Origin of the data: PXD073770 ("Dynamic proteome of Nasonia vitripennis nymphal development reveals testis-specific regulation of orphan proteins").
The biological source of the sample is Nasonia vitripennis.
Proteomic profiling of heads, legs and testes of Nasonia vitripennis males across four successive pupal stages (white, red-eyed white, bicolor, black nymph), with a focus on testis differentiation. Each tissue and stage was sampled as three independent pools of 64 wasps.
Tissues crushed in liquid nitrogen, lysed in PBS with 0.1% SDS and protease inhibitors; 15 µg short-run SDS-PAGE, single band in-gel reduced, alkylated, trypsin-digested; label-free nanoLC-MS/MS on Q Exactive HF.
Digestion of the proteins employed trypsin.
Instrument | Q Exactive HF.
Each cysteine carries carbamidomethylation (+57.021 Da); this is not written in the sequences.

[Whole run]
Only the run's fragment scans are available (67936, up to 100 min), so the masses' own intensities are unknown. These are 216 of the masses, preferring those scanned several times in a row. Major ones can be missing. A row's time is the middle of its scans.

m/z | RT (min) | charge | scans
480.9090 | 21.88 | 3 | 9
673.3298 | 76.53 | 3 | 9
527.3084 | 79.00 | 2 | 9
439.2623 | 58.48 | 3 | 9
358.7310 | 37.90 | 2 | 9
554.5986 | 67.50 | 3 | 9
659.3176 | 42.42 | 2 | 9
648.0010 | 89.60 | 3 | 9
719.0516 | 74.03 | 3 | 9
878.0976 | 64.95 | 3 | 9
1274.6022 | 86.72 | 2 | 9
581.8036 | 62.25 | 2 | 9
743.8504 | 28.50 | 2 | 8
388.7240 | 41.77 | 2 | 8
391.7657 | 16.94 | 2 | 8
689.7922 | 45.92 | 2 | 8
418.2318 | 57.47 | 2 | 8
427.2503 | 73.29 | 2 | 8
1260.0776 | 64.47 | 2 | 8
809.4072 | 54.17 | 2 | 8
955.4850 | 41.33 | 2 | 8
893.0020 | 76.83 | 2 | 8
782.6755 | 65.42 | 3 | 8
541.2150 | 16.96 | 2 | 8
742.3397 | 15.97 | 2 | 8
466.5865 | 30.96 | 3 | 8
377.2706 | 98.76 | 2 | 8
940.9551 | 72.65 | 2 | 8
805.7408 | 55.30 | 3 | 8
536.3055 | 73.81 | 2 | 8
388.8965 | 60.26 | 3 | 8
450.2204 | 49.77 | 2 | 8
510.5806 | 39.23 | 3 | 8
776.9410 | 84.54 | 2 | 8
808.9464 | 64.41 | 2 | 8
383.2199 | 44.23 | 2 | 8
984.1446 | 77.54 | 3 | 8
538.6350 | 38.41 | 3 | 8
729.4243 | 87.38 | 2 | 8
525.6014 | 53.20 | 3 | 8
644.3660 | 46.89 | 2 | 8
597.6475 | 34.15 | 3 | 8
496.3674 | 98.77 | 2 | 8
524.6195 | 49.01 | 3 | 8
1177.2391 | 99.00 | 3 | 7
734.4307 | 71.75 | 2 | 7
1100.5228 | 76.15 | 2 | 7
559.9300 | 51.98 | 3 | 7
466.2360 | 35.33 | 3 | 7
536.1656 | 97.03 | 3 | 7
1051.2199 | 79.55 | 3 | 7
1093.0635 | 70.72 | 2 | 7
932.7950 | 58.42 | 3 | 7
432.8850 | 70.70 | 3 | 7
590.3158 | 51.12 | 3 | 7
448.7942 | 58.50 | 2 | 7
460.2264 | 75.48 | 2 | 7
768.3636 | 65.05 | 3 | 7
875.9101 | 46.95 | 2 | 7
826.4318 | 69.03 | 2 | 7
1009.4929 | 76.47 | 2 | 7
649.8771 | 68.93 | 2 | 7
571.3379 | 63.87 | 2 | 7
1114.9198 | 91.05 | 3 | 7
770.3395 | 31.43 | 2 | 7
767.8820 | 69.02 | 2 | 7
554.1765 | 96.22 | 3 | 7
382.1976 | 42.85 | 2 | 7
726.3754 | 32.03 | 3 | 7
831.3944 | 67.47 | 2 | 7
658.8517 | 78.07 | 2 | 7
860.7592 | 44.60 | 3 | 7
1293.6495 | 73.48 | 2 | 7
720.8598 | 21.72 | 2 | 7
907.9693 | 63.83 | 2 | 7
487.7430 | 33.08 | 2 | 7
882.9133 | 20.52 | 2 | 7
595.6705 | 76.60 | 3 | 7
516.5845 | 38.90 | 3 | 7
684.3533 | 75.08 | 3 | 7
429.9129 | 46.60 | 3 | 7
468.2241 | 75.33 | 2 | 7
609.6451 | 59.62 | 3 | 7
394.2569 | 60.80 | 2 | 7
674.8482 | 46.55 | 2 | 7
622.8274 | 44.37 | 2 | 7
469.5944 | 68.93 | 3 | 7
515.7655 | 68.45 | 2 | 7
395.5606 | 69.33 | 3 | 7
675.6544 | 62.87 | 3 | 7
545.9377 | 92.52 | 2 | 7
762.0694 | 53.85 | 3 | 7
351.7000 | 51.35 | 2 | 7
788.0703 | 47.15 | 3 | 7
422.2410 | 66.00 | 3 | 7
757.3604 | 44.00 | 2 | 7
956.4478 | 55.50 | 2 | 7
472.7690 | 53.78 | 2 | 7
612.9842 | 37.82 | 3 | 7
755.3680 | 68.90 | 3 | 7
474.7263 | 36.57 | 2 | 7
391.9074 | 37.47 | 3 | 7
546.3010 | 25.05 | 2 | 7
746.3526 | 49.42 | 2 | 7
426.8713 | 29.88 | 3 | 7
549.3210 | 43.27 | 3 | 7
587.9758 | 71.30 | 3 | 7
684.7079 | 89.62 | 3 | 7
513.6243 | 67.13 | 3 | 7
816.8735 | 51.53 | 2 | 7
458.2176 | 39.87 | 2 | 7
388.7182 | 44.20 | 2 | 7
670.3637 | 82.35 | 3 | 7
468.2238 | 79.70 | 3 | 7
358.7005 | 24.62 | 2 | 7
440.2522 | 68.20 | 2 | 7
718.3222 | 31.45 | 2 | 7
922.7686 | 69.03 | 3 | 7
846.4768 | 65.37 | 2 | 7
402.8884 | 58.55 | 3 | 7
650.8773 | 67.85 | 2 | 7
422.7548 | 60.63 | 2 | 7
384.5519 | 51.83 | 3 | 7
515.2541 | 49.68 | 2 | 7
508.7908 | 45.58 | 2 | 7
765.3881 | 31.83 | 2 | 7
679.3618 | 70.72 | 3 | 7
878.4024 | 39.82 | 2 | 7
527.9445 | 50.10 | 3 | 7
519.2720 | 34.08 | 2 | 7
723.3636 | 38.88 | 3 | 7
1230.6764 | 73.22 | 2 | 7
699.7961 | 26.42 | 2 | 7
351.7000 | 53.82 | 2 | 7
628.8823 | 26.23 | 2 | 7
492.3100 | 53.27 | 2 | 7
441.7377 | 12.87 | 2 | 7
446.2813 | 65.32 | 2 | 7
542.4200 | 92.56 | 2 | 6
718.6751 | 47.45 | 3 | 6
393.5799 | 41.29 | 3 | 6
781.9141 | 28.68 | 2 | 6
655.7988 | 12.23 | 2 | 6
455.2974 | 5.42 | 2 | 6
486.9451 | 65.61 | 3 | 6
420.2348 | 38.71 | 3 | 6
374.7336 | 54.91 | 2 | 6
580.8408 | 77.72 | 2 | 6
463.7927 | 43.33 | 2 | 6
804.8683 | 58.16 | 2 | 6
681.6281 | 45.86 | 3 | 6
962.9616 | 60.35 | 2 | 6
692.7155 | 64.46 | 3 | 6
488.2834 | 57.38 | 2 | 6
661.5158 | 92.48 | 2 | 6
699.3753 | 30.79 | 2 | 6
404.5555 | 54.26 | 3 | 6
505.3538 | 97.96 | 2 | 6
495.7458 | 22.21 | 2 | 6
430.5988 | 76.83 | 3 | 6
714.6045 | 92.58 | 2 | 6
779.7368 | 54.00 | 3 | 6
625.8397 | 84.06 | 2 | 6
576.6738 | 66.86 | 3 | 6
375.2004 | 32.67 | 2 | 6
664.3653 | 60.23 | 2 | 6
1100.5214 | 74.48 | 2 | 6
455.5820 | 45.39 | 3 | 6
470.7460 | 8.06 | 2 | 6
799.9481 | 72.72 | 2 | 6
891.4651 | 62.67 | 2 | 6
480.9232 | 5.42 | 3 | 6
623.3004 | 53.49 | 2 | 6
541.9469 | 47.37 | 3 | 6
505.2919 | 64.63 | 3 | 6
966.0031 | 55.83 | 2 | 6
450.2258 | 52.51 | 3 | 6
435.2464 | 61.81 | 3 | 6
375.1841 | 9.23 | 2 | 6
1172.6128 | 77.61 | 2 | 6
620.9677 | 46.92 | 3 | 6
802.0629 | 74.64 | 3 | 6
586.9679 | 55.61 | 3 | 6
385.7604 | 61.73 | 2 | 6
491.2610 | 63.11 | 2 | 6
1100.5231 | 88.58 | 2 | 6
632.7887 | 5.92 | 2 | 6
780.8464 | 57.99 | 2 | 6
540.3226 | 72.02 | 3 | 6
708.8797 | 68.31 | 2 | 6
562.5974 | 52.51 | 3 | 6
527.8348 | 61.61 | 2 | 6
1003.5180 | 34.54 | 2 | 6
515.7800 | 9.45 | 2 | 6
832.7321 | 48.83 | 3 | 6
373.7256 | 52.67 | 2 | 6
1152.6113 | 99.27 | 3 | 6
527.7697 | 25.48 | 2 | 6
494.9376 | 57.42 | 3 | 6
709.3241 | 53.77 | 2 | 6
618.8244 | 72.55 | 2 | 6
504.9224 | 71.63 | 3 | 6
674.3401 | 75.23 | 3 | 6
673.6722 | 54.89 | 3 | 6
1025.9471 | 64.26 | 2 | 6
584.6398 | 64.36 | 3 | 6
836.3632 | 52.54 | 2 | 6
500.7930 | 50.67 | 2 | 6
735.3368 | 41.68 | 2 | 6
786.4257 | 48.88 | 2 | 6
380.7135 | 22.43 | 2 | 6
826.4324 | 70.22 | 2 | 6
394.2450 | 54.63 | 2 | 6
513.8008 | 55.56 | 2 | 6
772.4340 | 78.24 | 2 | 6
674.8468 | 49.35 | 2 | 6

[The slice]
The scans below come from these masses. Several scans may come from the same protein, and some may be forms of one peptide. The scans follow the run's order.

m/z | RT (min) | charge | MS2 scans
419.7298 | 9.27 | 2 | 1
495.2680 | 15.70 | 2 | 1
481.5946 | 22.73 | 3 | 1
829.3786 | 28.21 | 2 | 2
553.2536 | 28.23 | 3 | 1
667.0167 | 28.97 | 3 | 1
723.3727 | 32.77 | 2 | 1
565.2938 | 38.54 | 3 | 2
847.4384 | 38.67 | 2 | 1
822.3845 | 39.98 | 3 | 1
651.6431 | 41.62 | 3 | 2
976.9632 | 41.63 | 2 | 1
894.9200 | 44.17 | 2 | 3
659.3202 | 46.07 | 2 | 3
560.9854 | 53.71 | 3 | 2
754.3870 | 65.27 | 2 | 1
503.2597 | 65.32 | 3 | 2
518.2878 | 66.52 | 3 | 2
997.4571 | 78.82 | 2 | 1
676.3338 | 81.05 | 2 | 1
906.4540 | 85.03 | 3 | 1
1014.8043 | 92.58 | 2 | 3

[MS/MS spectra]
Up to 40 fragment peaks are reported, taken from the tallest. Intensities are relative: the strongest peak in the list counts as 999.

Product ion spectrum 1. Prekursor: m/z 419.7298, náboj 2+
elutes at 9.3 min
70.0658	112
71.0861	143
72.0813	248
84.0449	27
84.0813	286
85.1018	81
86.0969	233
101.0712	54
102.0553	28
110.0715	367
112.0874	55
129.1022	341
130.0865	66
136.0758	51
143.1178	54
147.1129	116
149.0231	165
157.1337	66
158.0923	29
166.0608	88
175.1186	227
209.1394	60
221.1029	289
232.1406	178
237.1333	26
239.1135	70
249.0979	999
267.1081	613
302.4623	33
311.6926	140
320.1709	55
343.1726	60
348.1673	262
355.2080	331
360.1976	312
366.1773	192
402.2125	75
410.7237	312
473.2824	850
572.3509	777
Top candidate: EHVIQGR
Confidence in the match: 0.99
Explained peaks: V immonium (72.0813), E-H2O immonium (84.0449), L/I immonium (86.0969), Q immonium (101.0712), a1 (102.0553), H immonium (110.0715), R-NH3 immonium (112.0874), y1-NH3 (158.0923), y1 (175.1186), int. HV-CO (209.1394), y2 (232.1406), int. HV (237.1333), a2 (239.1135), b2-H2O (249.0979), b2 (267.1081), y3-NH3 (343.1726), b3-H2O (348.1673), y6++ (355.2080), y3 (360.1976), b3 (366.1773), prec-H2O++ (410.7237), y4 (473.2824), y5 (572.3509)

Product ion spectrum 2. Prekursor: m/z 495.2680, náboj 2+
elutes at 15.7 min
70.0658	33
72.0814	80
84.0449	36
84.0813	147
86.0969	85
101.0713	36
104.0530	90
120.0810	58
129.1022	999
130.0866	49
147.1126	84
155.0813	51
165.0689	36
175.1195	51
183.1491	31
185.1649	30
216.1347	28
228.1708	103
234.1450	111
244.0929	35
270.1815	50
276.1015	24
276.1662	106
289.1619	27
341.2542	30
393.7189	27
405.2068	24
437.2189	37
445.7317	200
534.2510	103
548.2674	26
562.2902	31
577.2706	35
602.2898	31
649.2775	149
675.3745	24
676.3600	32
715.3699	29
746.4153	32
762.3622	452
Top candidate: VKLDEETR
Confidence in the match: 0.99
Explained peaks: V immonium (72.0814), E-H2O immonium (84.0449), K-NH3 immonium (84.0813), L/I immonium (86.0969), y1 (175.1195), b2 (228.1708), y2 (276.1662), b3 (341.2542), y3 (405.2068), y7-NH3++ (437.2189), y7++ (445.7317), y4 (534.2510), y5 (649.2775), y6 (762.3622)

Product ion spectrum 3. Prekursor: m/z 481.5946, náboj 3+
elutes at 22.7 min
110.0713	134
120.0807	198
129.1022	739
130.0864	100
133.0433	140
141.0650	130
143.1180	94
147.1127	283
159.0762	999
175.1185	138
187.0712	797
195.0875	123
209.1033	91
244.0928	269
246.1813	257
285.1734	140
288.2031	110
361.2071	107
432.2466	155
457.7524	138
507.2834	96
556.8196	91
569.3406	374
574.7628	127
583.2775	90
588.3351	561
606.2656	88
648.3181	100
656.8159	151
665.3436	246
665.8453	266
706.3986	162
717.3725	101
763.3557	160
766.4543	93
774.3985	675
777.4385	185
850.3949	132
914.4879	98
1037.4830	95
Top candidate: IGCVVHAHPPVTR
Confidence in the match: 0.99
Explained peaks: H immonium (110.0713), C(cam) immonium (133.0433), a2 (143.1180), y1 (175.1185), y5++ (285.1734), y8++ (457.7524), y9++ (507.2834), y10++ (556.8196), y5 (569.3406), y12++ (665.3436), y12++ isotope (665.8453), y6 (706.3986), y7 (777.4385), y8 (914.4879)

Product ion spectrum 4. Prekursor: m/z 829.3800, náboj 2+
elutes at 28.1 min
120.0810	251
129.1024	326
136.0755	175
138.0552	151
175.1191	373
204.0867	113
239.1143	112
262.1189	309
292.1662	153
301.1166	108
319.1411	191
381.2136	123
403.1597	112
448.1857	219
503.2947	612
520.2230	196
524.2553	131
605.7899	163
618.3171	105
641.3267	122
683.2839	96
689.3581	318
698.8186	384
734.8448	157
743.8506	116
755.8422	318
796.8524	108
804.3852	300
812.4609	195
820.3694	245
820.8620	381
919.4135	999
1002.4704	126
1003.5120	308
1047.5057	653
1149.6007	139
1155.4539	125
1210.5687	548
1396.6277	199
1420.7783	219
Top candidate: FNGEYKDDADAASVR
Confidence in the match: 0.99
Explained peaks: F immonium (120.0810), Y immonium (136.0755), y1 (175.1191), b2 (262.1189), int. YK (292.1662), int. NGE (301.1166), b3 (319.1411), b4 (448.1857), y5 (503.2947), y10++ (524.2553), y11++ (605.7899), y6 (618.3171), y7 (689.3581), y13++ (698.8186), y14++ (755.8422), y8 (804.3852), prec-H2O++ (820.3694), prec-NH3++ (820.8620), y9 (919.4135), y10 (1047.5057), b10 (1155.4539), y11 (1210.5687), y13 (1396.6277)

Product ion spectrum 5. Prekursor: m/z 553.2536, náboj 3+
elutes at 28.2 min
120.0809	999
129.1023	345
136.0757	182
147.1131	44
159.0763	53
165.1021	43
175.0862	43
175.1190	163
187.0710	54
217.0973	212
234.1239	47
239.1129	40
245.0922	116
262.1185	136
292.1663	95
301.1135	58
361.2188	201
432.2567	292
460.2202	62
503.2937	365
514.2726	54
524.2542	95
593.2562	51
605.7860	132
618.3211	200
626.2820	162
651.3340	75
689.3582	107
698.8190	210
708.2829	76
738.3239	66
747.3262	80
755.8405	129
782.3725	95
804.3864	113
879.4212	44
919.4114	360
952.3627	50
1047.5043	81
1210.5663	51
The same neutral mass as scan 4, in a different charge state and at about the same time. Recurring here: that scan's y8, y9, y10, y10++, y11, y11++, y13++ and y14++.
Top candidate: FNGEYKDDADAASVR
Confidence in the match: 0.99
Explained peaks: F immonium (120.0809), Y immonium (136.0757), int. AS (159.0763), y1 (175.1190), int. GE (187.0710), a2 (234.1239), b2-NH3 (245.0922), b2 (262.1185), int. YK (292.1663), int. NGE (301.1135), y3 (361.2188), y4 (432.2567), y5 (503.2937), y10++ (524.2542), y11++ (605.7860), y6 (618.3211), y7 (689.3582), y13++ (698.8190), y14-NH3++ (747.3262), y14++ (755.8405), y8 (804.3864), y9 (919.4114), b8-NH3 (952.3627), y10 (1047.5043), y11 (1210.5663)

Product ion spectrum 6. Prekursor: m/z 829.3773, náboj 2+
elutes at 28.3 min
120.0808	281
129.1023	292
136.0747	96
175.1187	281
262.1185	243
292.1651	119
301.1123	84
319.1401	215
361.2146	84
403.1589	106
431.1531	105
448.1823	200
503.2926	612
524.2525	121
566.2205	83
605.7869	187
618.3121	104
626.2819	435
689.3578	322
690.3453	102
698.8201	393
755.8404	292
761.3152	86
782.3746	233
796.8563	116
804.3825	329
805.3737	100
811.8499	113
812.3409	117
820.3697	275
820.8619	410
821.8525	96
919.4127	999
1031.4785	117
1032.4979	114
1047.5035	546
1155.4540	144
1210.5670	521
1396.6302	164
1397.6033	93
The same neutral mass as scan 5, at another charge and at about the same time. Shared peaks include that scan's y8, y9, y10, y10++, y11, y11++, y13++ and y14++.
Top candidate: FNGEYKDDADAASVR
Confidence in the match: 0.99
Explained peaks: F immonium (120.0808), Y immonium (136.0747), y1 (175.1187), b2 (262.1185), int. YK (292.1651), int. NGE (301.1123), b3 (319.1401), y3 (361.2146), b4-NH3 (431.1531), b4 (448.1823), y5 (503.2926), y10++ (524.2525), y11++ (605.7869), y7 (689.3578), y13++ (698.8201), y14++ (755.8404), y8 (804.3825), prec-H2O++ (820.3697), prec-NH3++ (820.8619), y9 (919.4127), y10 (1047.5035), b10 (1155.4540), y11 (1210.5670), y13 (1396.6302)

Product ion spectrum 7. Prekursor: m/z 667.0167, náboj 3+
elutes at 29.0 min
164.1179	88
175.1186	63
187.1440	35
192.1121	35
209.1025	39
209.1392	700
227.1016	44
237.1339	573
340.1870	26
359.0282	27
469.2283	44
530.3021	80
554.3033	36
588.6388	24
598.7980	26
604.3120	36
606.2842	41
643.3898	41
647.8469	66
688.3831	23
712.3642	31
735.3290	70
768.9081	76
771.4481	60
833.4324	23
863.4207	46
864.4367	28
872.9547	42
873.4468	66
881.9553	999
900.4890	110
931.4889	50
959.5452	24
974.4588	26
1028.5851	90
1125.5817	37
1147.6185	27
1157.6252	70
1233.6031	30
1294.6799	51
Top candidate: HVPEIEHEKEQLGAQVR
Confidence in the match: 0.99
Explained peaks: y1 (175.1186), a2 (209.1392), int. PE (227.1016), b2 (237.1339), int. PEI (340.1870), int. PEIE (469.2283), y5 (530.3021), b10-NH3++ (606.2842), y6 (643.3898), y11++ (647.8469), y12++ (712.3642), int. PEIEHE (735.3290), y13++ (768.9081), y7 (771.4481), y14++ (833.4324), b15++ (863.4207), y15-H2O++ (872.9547), y15-NH3++ (873.4468), y15++ (881.9553), y8 (900.4890), y16++ (931.4889), y9 (1028.5851), y10 (1157.6252), y11 (1294.6799)

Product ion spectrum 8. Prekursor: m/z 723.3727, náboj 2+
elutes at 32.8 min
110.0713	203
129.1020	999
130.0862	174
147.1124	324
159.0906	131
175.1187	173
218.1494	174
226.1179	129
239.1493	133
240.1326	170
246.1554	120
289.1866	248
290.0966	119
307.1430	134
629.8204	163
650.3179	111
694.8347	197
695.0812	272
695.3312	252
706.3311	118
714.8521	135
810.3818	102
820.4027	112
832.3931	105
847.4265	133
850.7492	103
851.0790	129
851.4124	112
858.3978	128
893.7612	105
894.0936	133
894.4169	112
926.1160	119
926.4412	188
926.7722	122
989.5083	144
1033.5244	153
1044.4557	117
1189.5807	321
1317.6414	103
Top candidate: KQAESAENWIAAK
Confidence in the match: 0.99
Explained peaks: y1-H2O (129.1020), y1-NH3 (130.0862), y1 (147.1124), W immonium (159.0906), y2 (218.1494), b2-H2O (239.1493), b2-NH3 (240.1326), y3 (289.1866), b12++ (650.3179), prec-NH3++ (714.8521), b8 (858.3978), y9 (989.5083), y11 (1189.5807), y12 (1317.6414)

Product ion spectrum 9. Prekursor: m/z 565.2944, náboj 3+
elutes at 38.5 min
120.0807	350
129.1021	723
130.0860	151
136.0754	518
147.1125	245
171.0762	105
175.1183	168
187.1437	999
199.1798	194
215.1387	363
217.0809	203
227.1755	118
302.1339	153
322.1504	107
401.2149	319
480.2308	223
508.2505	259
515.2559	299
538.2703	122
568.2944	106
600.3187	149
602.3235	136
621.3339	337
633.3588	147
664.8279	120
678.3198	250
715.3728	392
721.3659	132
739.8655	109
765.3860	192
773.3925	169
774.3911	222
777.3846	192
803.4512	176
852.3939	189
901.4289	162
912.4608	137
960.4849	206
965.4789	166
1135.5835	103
Top candidate: ARDHYFTGLGSGVVSK
Confidence in the match: 0.90
Explained peaks: F immonium (120.0807), y1-H2O (129.1021), y1-NH3 (130.0860), Y immonium (136.0754), y1 (147.1125), b5++ (322.1504), b4 (480.2308), y7 (633.3588), b15-H2O++ (765.3860), b15++ (774.3911), y9 (803.4512)
Probable second peptide in the scan: TLASGQGLIDQAHPER/3 at m/z 564.96, with y1 (175.1183), b2 (215.1387), y3 (401.2149), y4 (538.2703), y7 (852.3939), y8 (965.4789), y10 (1135.5835)

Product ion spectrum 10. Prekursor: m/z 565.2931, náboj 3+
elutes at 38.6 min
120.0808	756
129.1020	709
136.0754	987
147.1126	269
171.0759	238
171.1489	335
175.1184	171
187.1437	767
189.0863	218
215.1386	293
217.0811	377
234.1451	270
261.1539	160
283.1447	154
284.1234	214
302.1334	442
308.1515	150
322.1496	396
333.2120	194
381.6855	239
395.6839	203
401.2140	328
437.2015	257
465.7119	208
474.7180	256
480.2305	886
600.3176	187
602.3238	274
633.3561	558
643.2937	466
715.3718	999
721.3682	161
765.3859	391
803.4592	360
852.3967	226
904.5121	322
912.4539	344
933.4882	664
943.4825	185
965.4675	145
The same precursor as scan 9 and at about the same time. Recurring here: scan 9's b4, b5++, y1, y7 and y9.
Top candidate: ARDHYFTGLGSGVVSK
Confidence in the match: 0.99
Explained peaks: F immonium (120.0808), y1-H2O (129.1020), Y immonium (136.0754), y1 (147.1126), y2 (234.1451), b5++ (322.1496), y3 (333.2120), b6++ (395.6839), b7-H2O++ (437.2015), b8-H2O++ (465.7119), b8++ (474.7180), b4 (480.2305), y7 (633.3561), b5 (643.2937), b15-H2O++ (765.3859), y9 (803.4592), y10 (904.5121)

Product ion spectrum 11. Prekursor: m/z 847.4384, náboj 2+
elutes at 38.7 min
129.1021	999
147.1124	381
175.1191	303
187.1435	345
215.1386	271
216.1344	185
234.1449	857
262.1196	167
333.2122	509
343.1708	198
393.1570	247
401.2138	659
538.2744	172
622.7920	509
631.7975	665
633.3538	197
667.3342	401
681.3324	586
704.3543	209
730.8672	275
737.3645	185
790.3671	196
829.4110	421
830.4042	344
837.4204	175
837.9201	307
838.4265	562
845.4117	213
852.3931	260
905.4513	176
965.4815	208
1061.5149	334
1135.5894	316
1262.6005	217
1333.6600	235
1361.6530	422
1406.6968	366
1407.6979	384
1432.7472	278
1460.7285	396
Same neutral mass as scan 10, at another charge and at about the same time. The peaks in common include that scan's y1, y2, y3 and y7.
Top candidate: ARDHYFTGLGSGVVSK
Confidence in the match: 0.90
Explained peaks: y1-H2O (129.1021), y1 (147.1124), y2-H2O (216.1344), y2 (234.1449), y3 (333.2122), b3 (343.1708), b12-H2O++ (622.7920), b12++ (631.7975), y7 (633.3538), b13++ (681.3324), b14++ (730.8672), b6 (790.3671), prec-H2O++ (838.4265), b9 (1061.5149), b12 (1262.6005), a13 (1333.6600), b13 (1361.6530), b14 (1460.7285)

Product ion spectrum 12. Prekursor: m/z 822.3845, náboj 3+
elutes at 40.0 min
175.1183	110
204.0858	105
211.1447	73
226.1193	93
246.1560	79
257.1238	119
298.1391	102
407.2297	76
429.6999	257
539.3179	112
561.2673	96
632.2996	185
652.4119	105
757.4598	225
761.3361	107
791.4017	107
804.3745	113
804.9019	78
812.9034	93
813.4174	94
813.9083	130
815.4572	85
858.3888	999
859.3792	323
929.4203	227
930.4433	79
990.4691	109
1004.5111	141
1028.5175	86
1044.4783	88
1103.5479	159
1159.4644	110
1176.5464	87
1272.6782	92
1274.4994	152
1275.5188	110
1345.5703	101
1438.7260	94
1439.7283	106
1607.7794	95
Top candidate: LPAEKLPQDQADDDAPEAADEAR
Confidence in the match: 0.99
Explained peaks: y1 (175.1183), b2 (211.1447), int. PQ (226.1193), y2 (246.1560), int. PAE (298.1391), y8++ (429.6999), b5 (539.3179), y5 (561.2673), y6 (632.2996), b6 (652.4119), y7 (761.3361), b15++ (804.3745), y8 (858.3888), y9 (929.4203), y10 (1044.4783), y11 (1159.4644), y22++ (1176.5464), y12 (1274.4994), y13 (1345.5703), b15 (1607.7794)

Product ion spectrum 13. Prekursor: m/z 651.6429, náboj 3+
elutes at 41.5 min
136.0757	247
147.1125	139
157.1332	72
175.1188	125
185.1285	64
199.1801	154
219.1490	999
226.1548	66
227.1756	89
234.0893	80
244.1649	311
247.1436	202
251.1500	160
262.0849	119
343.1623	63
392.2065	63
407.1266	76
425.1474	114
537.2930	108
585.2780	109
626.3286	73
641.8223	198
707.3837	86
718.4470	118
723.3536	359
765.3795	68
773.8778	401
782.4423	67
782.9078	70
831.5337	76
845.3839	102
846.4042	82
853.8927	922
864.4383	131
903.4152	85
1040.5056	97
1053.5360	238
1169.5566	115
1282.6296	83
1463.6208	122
Top candidate: FVCTYLEEERGPNNPK
Confidence in the match: 0.99
Explained peaks: Y immonium (136.0757), y1 (147.1125), a2 (219.1490), y2-H2O (226.1548), int. CT-CO (234.0893), y2 (244.1649), b2 (247.1436), int. CT (262.0849), int. CTY (425.1474), y10++ (585.2780), y6 (626.3286), y11++ (641.8223), y12++ (723.3536), y13++ (773.8778), y14-NH3++ (845.3839), y14++ (853.8927), y15++ (903.4152), y9 (1040.5056), y10 (1169.5566), y11 (1282.6296)

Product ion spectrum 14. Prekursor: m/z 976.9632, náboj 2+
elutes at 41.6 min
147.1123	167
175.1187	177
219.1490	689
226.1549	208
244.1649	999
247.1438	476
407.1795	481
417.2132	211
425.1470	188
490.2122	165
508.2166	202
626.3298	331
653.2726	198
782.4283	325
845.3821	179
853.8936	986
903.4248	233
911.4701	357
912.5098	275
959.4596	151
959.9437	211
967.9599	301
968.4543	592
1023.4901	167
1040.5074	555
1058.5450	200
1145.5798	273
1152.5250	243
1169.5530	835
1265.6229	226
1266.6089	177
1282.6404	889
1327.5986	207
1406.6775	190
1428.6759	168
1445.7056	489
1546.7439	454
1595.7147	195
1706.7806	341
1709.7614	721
The same neutral mass as scan 13, at another charge and at about the same time. The peaks in common include scan 13's y1, y2, y6, y9, y10, y11, y14++ and y15++.
Top candidate: FVCTYLEEERGPNNPK
Confidence in the match: 0.99
Explained peaks: y1 (147.1123), a2 (219.1490), y2-H2O (226.1549), y2 (244.1649), b2 (247.1438), b3 (407.1795), int. CTY (425.1470), b4-H2O (490.2122), b4 (508.2166), y6 (626.3298), b5-H2O (653.2726), y7 (782.4283), y14-NH3++ (845.3821), y14++ (853.8936), y15++ (903.4248), y8 (911.4701), prec-H2O++ (967.9599), prec-NH3++ (968.4543), y9-NH3 (1023.4901), y9 (1040.5074), y10-NH3 (1152.5250), y10 (1169.5530), y11-NH3 (1265.6229), y11 (1282.6404), b10 (1327.5986), y12-NH3 (1428.6759), y12 (1445.7056), y13 (1546.7439), b13 (1595.7147), y14 (1706.7806), b14 (1709.7614)

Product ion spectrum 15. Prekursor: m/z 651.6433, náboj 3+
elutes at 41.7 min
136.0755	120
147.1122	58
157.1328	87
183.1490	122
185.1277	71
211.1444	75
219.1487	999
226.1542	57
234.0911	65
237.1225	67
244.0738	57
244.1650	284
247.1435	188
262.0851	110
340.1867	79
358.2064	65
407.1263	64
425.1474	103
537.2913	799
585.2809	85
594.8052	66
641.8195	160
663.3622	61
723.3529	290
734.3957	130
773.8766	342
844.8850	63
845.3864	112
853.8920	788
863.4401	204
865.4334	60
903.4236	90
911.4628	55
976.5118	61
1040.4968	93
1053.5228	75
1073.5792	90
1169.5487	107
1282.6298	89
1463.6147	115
Same precursor as scan 13 and at about the same time. Recurring here: that scan's y10, y10++, y11, y11++, y12++, y13++, y14++ and y15++.
Top candidate: FVCTYLEEERGPNNPK
Confidence in the match: 0.99
Explained peaks: Y immonium (136.0755), y1 (147.1122), a2 (219.1487), y2-H2O (226.1542), int. CT-CO (234.0911), int. CT-H2O (244.0738), y2 (244.1650), b2 (247.1435), int. CT (262.0851), y3 (358.2064), int. CTY (425.1474), y10++ (585.2809), y11++ (641.8195), y12++ (723.3529), y13++ (773.8766), y14-H2O++ (844.8850), y14-NH3++ (845.3864), y14++ (853.8920), y15++ (903.4236), y8 (911.4628), y9 (1040.4968), y10 (1169.5487), y11 (1282.6298)

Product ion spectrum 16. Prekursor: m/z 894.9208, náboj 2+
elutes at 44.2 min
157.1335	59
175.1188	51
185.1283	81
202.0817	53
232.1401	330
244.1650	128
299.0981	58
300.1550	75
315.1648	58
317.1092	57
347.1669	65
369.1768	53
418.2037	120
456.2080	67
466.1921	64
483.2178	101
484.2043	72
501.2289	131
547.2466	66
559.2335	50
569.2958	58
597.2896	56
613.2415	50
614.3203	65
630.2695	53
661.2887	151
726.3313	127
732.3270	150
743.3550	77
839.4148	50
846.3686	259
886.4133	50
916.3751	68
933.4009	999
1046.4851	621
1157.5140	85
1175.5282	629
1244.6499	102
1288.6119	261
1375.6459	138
Top candidate: LADNSLEISNANEADGR
Confidence in the match: 0.99
Explained peaks: a2 (157.1335), y1 (175.1188), b2 (185.1283), int. NS (202.0817), y2 (232.1401), int. DNS-H2O (299.0981), b3 (300.1550), int. NSL (315.1648), int. DNS (317.1092), y3 (347.1669), y4 (418.2037), b5-H2O (483.2178), b5-NH3 (484.2043), b5 (501.2289), y5 (547.2466), b6-NH3 (597.2896), y6 (661.2887), b7-NH3 (726.3313), y7 (732.3270), b7 (743.3550), b8-NH3 (839.4148), y8 (846.3686), prec-NH3++ (886.4133), y9-NH3 (916.3751), y9 (933.4009), y10 (1046.4851), y11-H2O (1157.5140), y11 (1175.5282), y12 (1288.6119), y13 (1375.6459)

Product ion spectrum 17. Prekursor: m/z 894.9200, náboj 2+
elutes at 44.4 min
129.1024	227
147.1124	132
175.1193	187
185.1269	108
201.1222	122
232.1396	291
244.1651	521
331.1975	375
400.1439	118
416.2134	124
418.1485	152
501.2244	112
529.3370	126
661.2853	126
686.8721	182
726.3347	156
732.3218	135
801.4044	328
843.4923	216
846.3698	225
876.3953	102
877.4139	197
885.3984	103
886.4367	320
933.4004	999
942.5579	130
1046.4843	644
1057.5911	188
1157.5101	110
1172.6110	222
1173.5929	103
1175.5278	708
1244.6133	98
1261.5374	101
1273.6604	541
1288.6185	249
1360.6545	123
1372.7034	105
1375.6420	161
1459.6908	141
The same precursor as scan 16 and at about the same time. Recurring here: that scan's y6, y7, y8, y9, y10, y11, y12 and y13.
Top candidate: LADNSLEISNANEADGR
Confidence in the match: 0.99
Explained peaks: y1 (175.1193), b2 (185.1269), int. SL (201.1222), y2 (232.1396), b5 (501.2244), y6 (661.2853), b7-NH3 (726.3347), y7 (732.3218), y8 (846.3698), y9 (933.4004), y10 (1046.4843), y11-H2O (1157.5101), y11 (1175.5278), y12 (1288.6185), y13 (1375.6420)

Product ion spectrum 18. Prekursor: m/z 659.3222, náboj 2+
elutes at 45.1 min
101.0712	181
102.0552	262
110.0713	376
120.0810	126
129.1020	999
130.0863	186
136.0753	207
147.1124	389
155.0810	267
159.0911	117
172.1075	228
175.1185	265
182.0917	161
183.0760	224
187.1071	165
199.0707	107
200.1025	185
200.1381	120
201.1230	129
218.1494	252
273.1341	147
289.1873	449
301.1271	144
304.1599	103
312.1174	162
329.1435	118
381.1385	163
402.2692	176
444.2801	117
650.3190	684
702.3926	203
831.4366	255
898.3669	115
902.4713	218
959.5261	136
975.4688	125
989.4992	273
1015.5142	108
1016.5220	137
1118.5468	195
Compared with scan 8, this peptide measures about 128.10 Da lighter. Shared peaks include that scan's y1, y2, y3 and y9.
Top candidate: QAESAENWIAAK
Confidence in the match: 0.99
Explained peaks: a1 (101.0712), E immonium (102.0552), y1-H2O (129.1020), y1-NH3 (130.0863), y1 (147.1124), W immonium (159.0911), a2 (172.1075), b2-H2O (182.0917), b2-NH3 (183.0760), b2 (200.1025), y2-H2O (200.1381), y2-NH3 (201.1230), y2 (218.1494), int. NW-CO (273.1341), y3 (289.1873), int. NW (301.1271), b3-NH3 (312.1174), b3 (329.1435), y4 (402.2692), prec-H2O++ (650.3190), y6 (702.3926), y7 (831.4366), b8-H2O (898.3669), y8 (902.4713), y9 (989.4992), y10 (1118.5468)

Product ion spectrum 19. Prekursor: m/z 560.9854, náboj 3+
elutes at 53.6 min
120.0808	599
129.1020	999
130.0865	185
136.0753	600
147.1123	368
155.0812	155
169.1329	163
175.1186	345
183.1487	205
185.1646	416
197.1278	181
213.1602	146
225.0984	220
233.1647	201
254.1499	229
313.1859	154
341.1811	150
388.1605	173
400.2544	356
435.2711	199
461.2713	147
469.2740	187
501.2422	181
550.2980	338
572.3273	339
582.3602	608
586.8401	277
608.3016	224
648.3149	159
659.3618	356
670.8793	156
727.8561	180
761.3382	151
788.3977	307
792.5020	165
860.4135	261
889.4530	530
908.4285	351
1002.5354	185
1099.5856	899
Top candidate: KSGPVLPLTESHLFR
Confidence in the match: 0.99
Explained peaks: F immonium (120.0808), int. GP (155.0812), int. PV-CO (169.1329), y1 (175.1186), int. VL-CO (185.1646), int. PV (197.1278), int. VL (213.1602), int. SH (225.0984), int. GPV (254.1499), int. SGPV (341.1811), y3 (435.2711), b5 (469.2740), y9++ (550.2980), y4 (572.3273), b6 (582.3602), y5 (659.3618), y6 (788.3977), b8 (792.5020), y7 (889.4530), y8 (1002.5354), y9 (1099.5856)
Probable second peptide in the scan: SYHIFYQM[Oxidation]MSGAVK/3 at m/z 559.93, with y1 (147.1123), b3 (388.1605), y5 (461.2713), b4 (501.2422), b5 (648.3149)

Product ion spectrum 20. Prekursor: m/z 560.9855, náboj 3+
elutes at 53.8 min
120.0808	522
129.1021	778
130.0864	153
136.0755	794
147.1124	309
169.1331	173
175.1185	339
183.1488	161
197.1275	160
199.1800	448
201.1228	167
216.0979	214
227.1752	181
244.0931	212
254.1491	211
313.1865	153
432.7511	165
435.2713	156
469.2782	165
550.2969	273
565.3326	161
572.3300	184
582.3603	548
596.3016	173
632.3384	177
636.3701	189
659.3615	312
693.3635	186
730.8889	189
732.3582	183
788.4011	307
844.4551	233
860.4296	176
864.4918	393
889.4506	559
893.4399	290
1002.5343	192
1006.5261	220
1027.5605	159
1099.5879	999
Same precursor as scan 19 and at about the same time. The peaks in common include that scan's y3, y4, y5, y6, y7, y8, y9 and y9++.
Top candidate: KSGPVLPLTESHLFR
Confidence in the match: 0.99
Explained peaks: F immonium (120.0808), int. PV-CO (169.1331), y1 (175.1185), int. PV (197.1275), int. GPV (254.1491), y3 (435.2713), b5 (469.2782), y9++ (550.2969), b6-NH3 (565.3326), y4 (572.3300), b6 (582.3603), y5 (659.3615), y6 (788.4011), y7 (889.4506), y8 (1002.5343), y9 (1099.5879)

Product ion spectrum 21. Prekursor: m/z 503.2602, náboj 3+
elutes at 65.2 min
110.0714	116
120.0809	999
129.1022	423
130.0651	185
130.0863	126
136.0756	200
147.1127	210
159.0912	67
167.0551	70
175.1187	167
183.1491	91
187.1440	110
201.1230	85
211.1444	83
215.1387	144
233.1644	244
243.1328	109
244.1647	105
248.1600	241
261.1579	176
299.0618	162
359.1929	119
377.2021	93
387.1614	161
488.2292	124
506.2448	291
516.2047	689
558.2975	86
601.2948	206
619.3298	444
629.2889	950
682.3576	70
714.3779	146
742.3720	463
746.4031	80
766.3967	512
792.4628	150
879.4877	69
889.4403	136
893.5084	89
Top candidate: RDDELLFLEETK
Confidence in the match: 0.99
Explained peaks: F immonium (120.0809), y1-H2O (129.1022), y1-NH3 (130.0863), y1 (147.1127), int. EL-CO (215.1387), int. LF-CO (233.1644), int. EL (243.1328), y2 (248.1600), int. LF (261.1579), y3-H2O (359.1929), y3 (377.2021), b3 (387.1614), y4-H2O (488.2292), y4 (506.2448), b4 (516.2047), a5 (601.2948), y5 (619.3298), b5 (629.2889), a6 (714.3779), b6 (742.3720), y6 (766.3967), y7 (879.4877), b7 (889.4403)

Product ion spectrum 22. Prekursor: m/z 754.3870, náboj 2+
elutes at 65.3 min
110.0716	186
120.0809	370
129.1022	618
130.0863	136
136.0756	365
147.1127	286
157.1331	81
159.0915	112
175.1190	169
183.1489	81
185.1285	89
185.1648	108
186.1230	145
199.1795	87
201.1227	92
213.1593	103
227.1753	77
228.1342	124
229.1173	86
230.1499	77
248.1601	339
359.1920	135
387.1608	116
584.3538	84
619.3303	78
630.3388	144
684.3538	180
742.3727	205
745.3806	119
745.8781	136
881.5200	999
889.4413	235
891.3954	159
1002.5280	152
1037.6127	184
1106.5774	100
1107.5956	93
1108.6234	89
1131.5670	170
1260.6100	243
Same neutral mass as scan 21, in a different charge state and at about the same time. Shared peaks include that scan's b3, b6, b7, y1, y2 and y5.
Top candidate: RDDELLFLEETK
Confidence in the match: 0.99
Explained peaks: F immonium (120.0809), y1-H2O (129.1022), y1-NH3 (130.0863), y1 (147.1127), y2-H2O (230.1499), y2 (248.1601), y3-H2O (359.1920), b3 (387.1608), y5 (619.3303), b6 (742.3727), prec-H2O++ (745.3806), prec-NH3++ (745.8781), b7 (889.4413), b8 (1002.5280), b9 (1131.5670), b10 (1260.6100)

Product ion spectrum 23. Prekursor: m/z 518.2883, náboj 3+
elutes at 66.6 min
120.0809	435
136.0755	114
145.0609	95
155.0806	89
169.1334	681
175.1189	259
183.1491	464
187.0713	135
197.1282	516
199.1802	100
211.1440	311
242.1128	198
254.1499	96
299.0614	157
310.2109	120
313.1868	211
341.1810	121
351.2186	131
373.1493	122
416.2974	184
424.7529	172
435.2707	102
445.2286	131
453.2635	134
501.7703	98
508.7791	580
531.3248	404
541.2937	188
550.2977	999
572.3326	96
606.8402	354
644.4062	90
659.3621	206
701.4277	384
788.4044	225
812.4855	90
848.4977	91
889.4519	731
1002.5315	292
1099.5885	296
Against scan 19, this peptide measures about 128.09 Da lighter. The peaks in common include scan 19's y3, y4, y5, y6, y7, y8, y9 and y9++. Moved by the same mass: that scan's b5 to 341.1810 (b4 here).
Top candidate: SGPVLPLTESHLFR
Confidence in the match: 0.99
Explained peaks: F immonium (120.0809), b2 (145.0609), int. GP (155.0806), int. PV-CO (169.1334), y1 (175.1189), int. LP-CO (183.1491), int. PV (197.1282), int. LP (211.1440), b3 (242.1128), int. GPV (254.1499), int. PVL (310.2109), a4 (313.1868), b4 (341.1810), y3 (435.2707), y7++ (445.2286), y8++ (501.7703), y9-H2O++ (541.2937), y9++ (550.2977), y4 (572.3326), y10++ (606.8402), y5 (659.3621), y6 (788.4044), y7 (889.4519), y8 (1002.5315), y9 (1099.5885)

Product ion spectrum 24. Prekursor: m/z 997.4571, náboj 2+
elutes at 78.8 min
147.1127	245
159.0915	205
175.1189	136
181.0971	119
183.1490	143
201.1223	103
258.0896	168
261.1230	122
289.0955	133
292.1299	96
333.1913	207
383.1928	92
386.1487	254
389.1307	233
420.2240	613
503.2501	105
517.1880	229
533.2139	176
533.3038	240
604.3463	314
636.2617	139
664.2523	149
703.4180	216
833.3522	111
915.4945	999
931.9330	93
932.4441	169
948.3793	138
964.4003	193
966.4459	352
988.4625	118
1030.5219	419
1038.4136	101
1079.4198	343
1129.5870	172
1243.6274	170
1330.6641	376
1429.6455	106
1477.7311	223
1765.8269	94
Top candidate: MPCQFSNVDPDVAISWK
Confidence in the match: 0.99
Explained peaks: y1 (147.1127), W immonium (159.0915), int. IS (201.1223), int. PC (258.0896), int. CQ (289.0955), y2 (333.1913), int. PDVA (383.1928), int. PCQ (386.1487), b3 (389.1307), y3 (420.2240), b4 (517.1880), int. PCQF (533.2139), y4 (533.3038), y5 (604.3463), a5 (636.2617), b5 (664.2523), y6 (703.4180), y8 (915.4945), y16++ (931.9330), b8 (964.4003), prec-H2O++ (988.4625), y9 (1030.5219), b9 (1079.4198), y10 (1129.5870), y11 (1243.6274), y12 (1330.6641), y13 (1477.7311), y15 (1765.8269)

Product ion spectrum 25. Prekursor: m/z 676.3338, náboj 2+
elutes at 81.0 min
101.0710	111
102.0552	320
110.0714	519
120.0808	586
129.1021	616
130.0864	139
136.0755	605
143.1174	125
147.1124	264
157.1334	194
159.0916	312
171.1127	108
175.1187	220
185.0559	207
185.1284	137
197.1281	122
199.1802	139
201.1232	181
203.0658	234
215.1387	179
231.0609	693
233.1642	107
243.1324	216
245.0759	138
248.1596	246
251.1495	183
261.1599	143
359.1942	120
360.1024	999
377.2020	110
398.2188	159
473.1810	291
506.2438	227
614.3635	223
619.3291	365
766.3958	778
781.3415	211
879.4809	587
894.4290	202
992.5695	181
Against scan 21, the neutral mass is about 156.11 Da lighter. The peaks in common include scan 21's y1, y2, y3, y4, y5, y6 and y7. Moved by the same mass: scan 21's b3 to 231.0609 (b2 here), b4 to 360.1024 (b3 here).
Top candidate: DDELLFLEETK
Confidence in the match: 0.99
Explained peaks: E immonium (102.0552), F immonium (120.0808), y1-H2O (129.1021), y1-NH3 (130.0864), y1 (147.1124), a2 (203.0658), int. EL-CO (215.1387), b2 (231.0609), int. LF-CO (233.1642), int. EL (243.1324), int. DE (245.0759), y2 (248.1596), int. LF (261.1599), y3-H2O (359.1942), b3 (360.1024), y3 (377.2020), y4 (506.2438), y5 (619.3291), y6 (766.3958), y7 (879.4809), y8 (992.5695)

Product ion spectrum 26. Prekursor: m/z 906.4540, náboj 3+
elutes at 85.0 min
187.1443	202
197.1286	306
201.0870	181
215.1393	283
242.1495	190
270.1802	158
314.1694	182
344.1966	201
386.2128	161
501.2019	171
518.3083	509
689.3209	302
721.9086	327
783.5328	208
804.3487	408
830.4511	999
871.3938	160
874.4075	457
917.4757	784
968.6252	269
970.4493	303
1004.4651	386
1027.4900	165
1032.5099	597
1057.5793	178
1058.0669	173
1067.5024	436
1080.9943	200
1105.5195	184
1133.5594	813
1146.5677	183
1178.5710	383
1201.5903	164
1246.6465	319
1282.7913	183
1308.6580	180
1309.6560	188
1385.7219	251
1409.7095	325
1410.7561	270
Top candidate: AWNELGEAVGPAIYLTDSPSQPVFR
Confidence in the match: 0.90
Explained peaks: int. LT-CO (187.1443), int. PV (197.1286), int. EA (201.0870), int. LT (215.1393), int. PVF (344.1966), b4 (501.2019), y4 (518.3083), y7 (830.4511), b8 (871.3938), y8 (917.4757), b9 (970.4493), b10 (1027.4900), y9 (1032.5099), y10 (1133.5594), y11 (1246.6465), b13 (1308.6580), b13 isotope (1309.6560), y12 (1409.7095)

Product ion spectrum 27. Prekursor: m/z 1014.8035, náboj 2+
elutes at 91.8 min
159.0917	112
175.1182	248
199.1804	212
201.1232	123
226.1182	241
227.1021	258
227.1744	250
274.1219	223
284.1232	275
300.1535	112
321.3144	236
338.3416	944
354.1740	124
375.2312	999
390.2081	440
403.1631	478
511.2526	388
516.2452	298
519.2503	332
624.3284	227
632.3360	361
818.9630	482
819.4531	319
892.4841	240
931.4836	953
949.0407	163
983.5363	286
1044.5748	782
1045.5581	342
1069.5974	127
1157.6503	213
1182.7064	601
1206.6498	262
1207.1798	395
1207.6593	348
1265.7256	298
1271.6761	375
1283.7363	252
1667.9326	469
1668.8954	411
Top candidate: no peptide assigned

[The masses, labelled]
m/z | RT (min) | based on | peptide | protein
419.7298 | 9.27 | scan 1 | EHVIQGR | Ig-like domain-containing protein (A0A7M7GIZ4)
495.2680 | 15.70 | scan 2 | VKLDEETR | Ig-like domain-containing protein (A0A7M7GIZ4)
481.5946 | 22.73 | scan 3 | IGCVVHAHPPVTR | Ig-like domain-containing protein (A0A7M7GIZ4)
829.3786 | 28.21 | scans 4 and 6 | FNGEYKDDADAASVR | Ig-like domain-containing protein (A0A7M7GIZ4)
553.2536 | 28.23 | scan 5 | FNGEYKDDADAASVR | Ig-like domain-containing protein (A0A7M7GIZ4)
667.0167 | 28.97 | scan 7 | HVPEIEHEKEQLGAQVR | Ig-like domain-containing protein (A0A7M7GIZ4)
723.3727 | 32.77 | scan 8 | KQAESAENWIAAK | Ig-like domain-containing protein (A0A7M7GIZ4)
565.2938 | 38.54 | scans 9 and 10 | ARDHYFTGLGSGVVSK | Ig-like domain-containing protein (A0A7M7GIZ4)
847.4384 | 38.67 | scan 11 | ARDHYFTGLGSGVVSK | Ig-like domain-containing protein (A0A7M7GIZ4)
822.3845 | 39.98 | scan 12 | LPAEKLPQDQADDDAPEAADEAR | Ig-like domain-containing protein (A0A7M7GIZ4)
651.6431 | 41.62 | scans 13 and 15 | FVCTYLEEERGPNNPK | Ig-like domain-containing protein (A0A7M7GIZ4)
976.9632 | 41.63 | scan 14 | FVCTYLEEERGPNNPK | Ig-like domain-containing protein (A0A7M7GIZ4)
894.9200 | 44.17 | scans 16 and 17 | LADNSLEISNANEADGR | Ig-like domain-containing protein (A0A7M7GIZ4)
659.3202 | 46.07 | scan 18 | QAESAENWIAAK | Ig-like domain-containing protein (A0A7M7GIZ4)
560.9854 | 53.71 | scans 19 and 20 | KSGPVLPLTESHLFR | Ig-like domain-containing protein (A0A7M7GIZ4)
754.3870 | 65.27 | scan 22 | RDDELLFLEETK | Ig-like domain-containing protein (A0A7M7GIZ4)
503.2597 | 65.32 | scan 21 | RDDELLFLEETK | Ig-like domain-containing protein (A0A7M7GIZ4)
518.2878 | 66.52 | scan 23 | SGPVLPLTESHLFR | Ig-like domain-containing protein (A0A7M7GIZ4)
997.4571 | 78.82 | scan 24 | MPCQFSNVDPDVAISWK | Ig-like domain-containing protein (A0A7M7GIZ4)
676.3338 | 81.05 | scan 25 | DDELLFLEETK | Ig-like domain-containing protein (A0A7M7GIZ4)
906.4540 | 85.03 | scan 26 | AWNELGEAVGPAIYLTDSPSQPVFR | Ig-like domain-containing protein (A0A7M7GIZ4)
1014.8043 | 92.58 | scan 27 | unlabelled | -

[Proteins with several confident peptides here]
- Scans 1, 2, 3, 4, 5, 6, 7, 8, 9, 10, 11, 12, 13, 14, 15, 16, 17, 18, 19, 20, 21, 22, 23, 24, 25 and 26: 17 peptides of Ig-like domain-containing protein (A0A7M7GIZ4). These scans cover residues 22-59, 68-96, 108-124, 127-142, 203-210, 250-295, 341-365, 395-407, 418-424 and 463-477 of its 507 residues.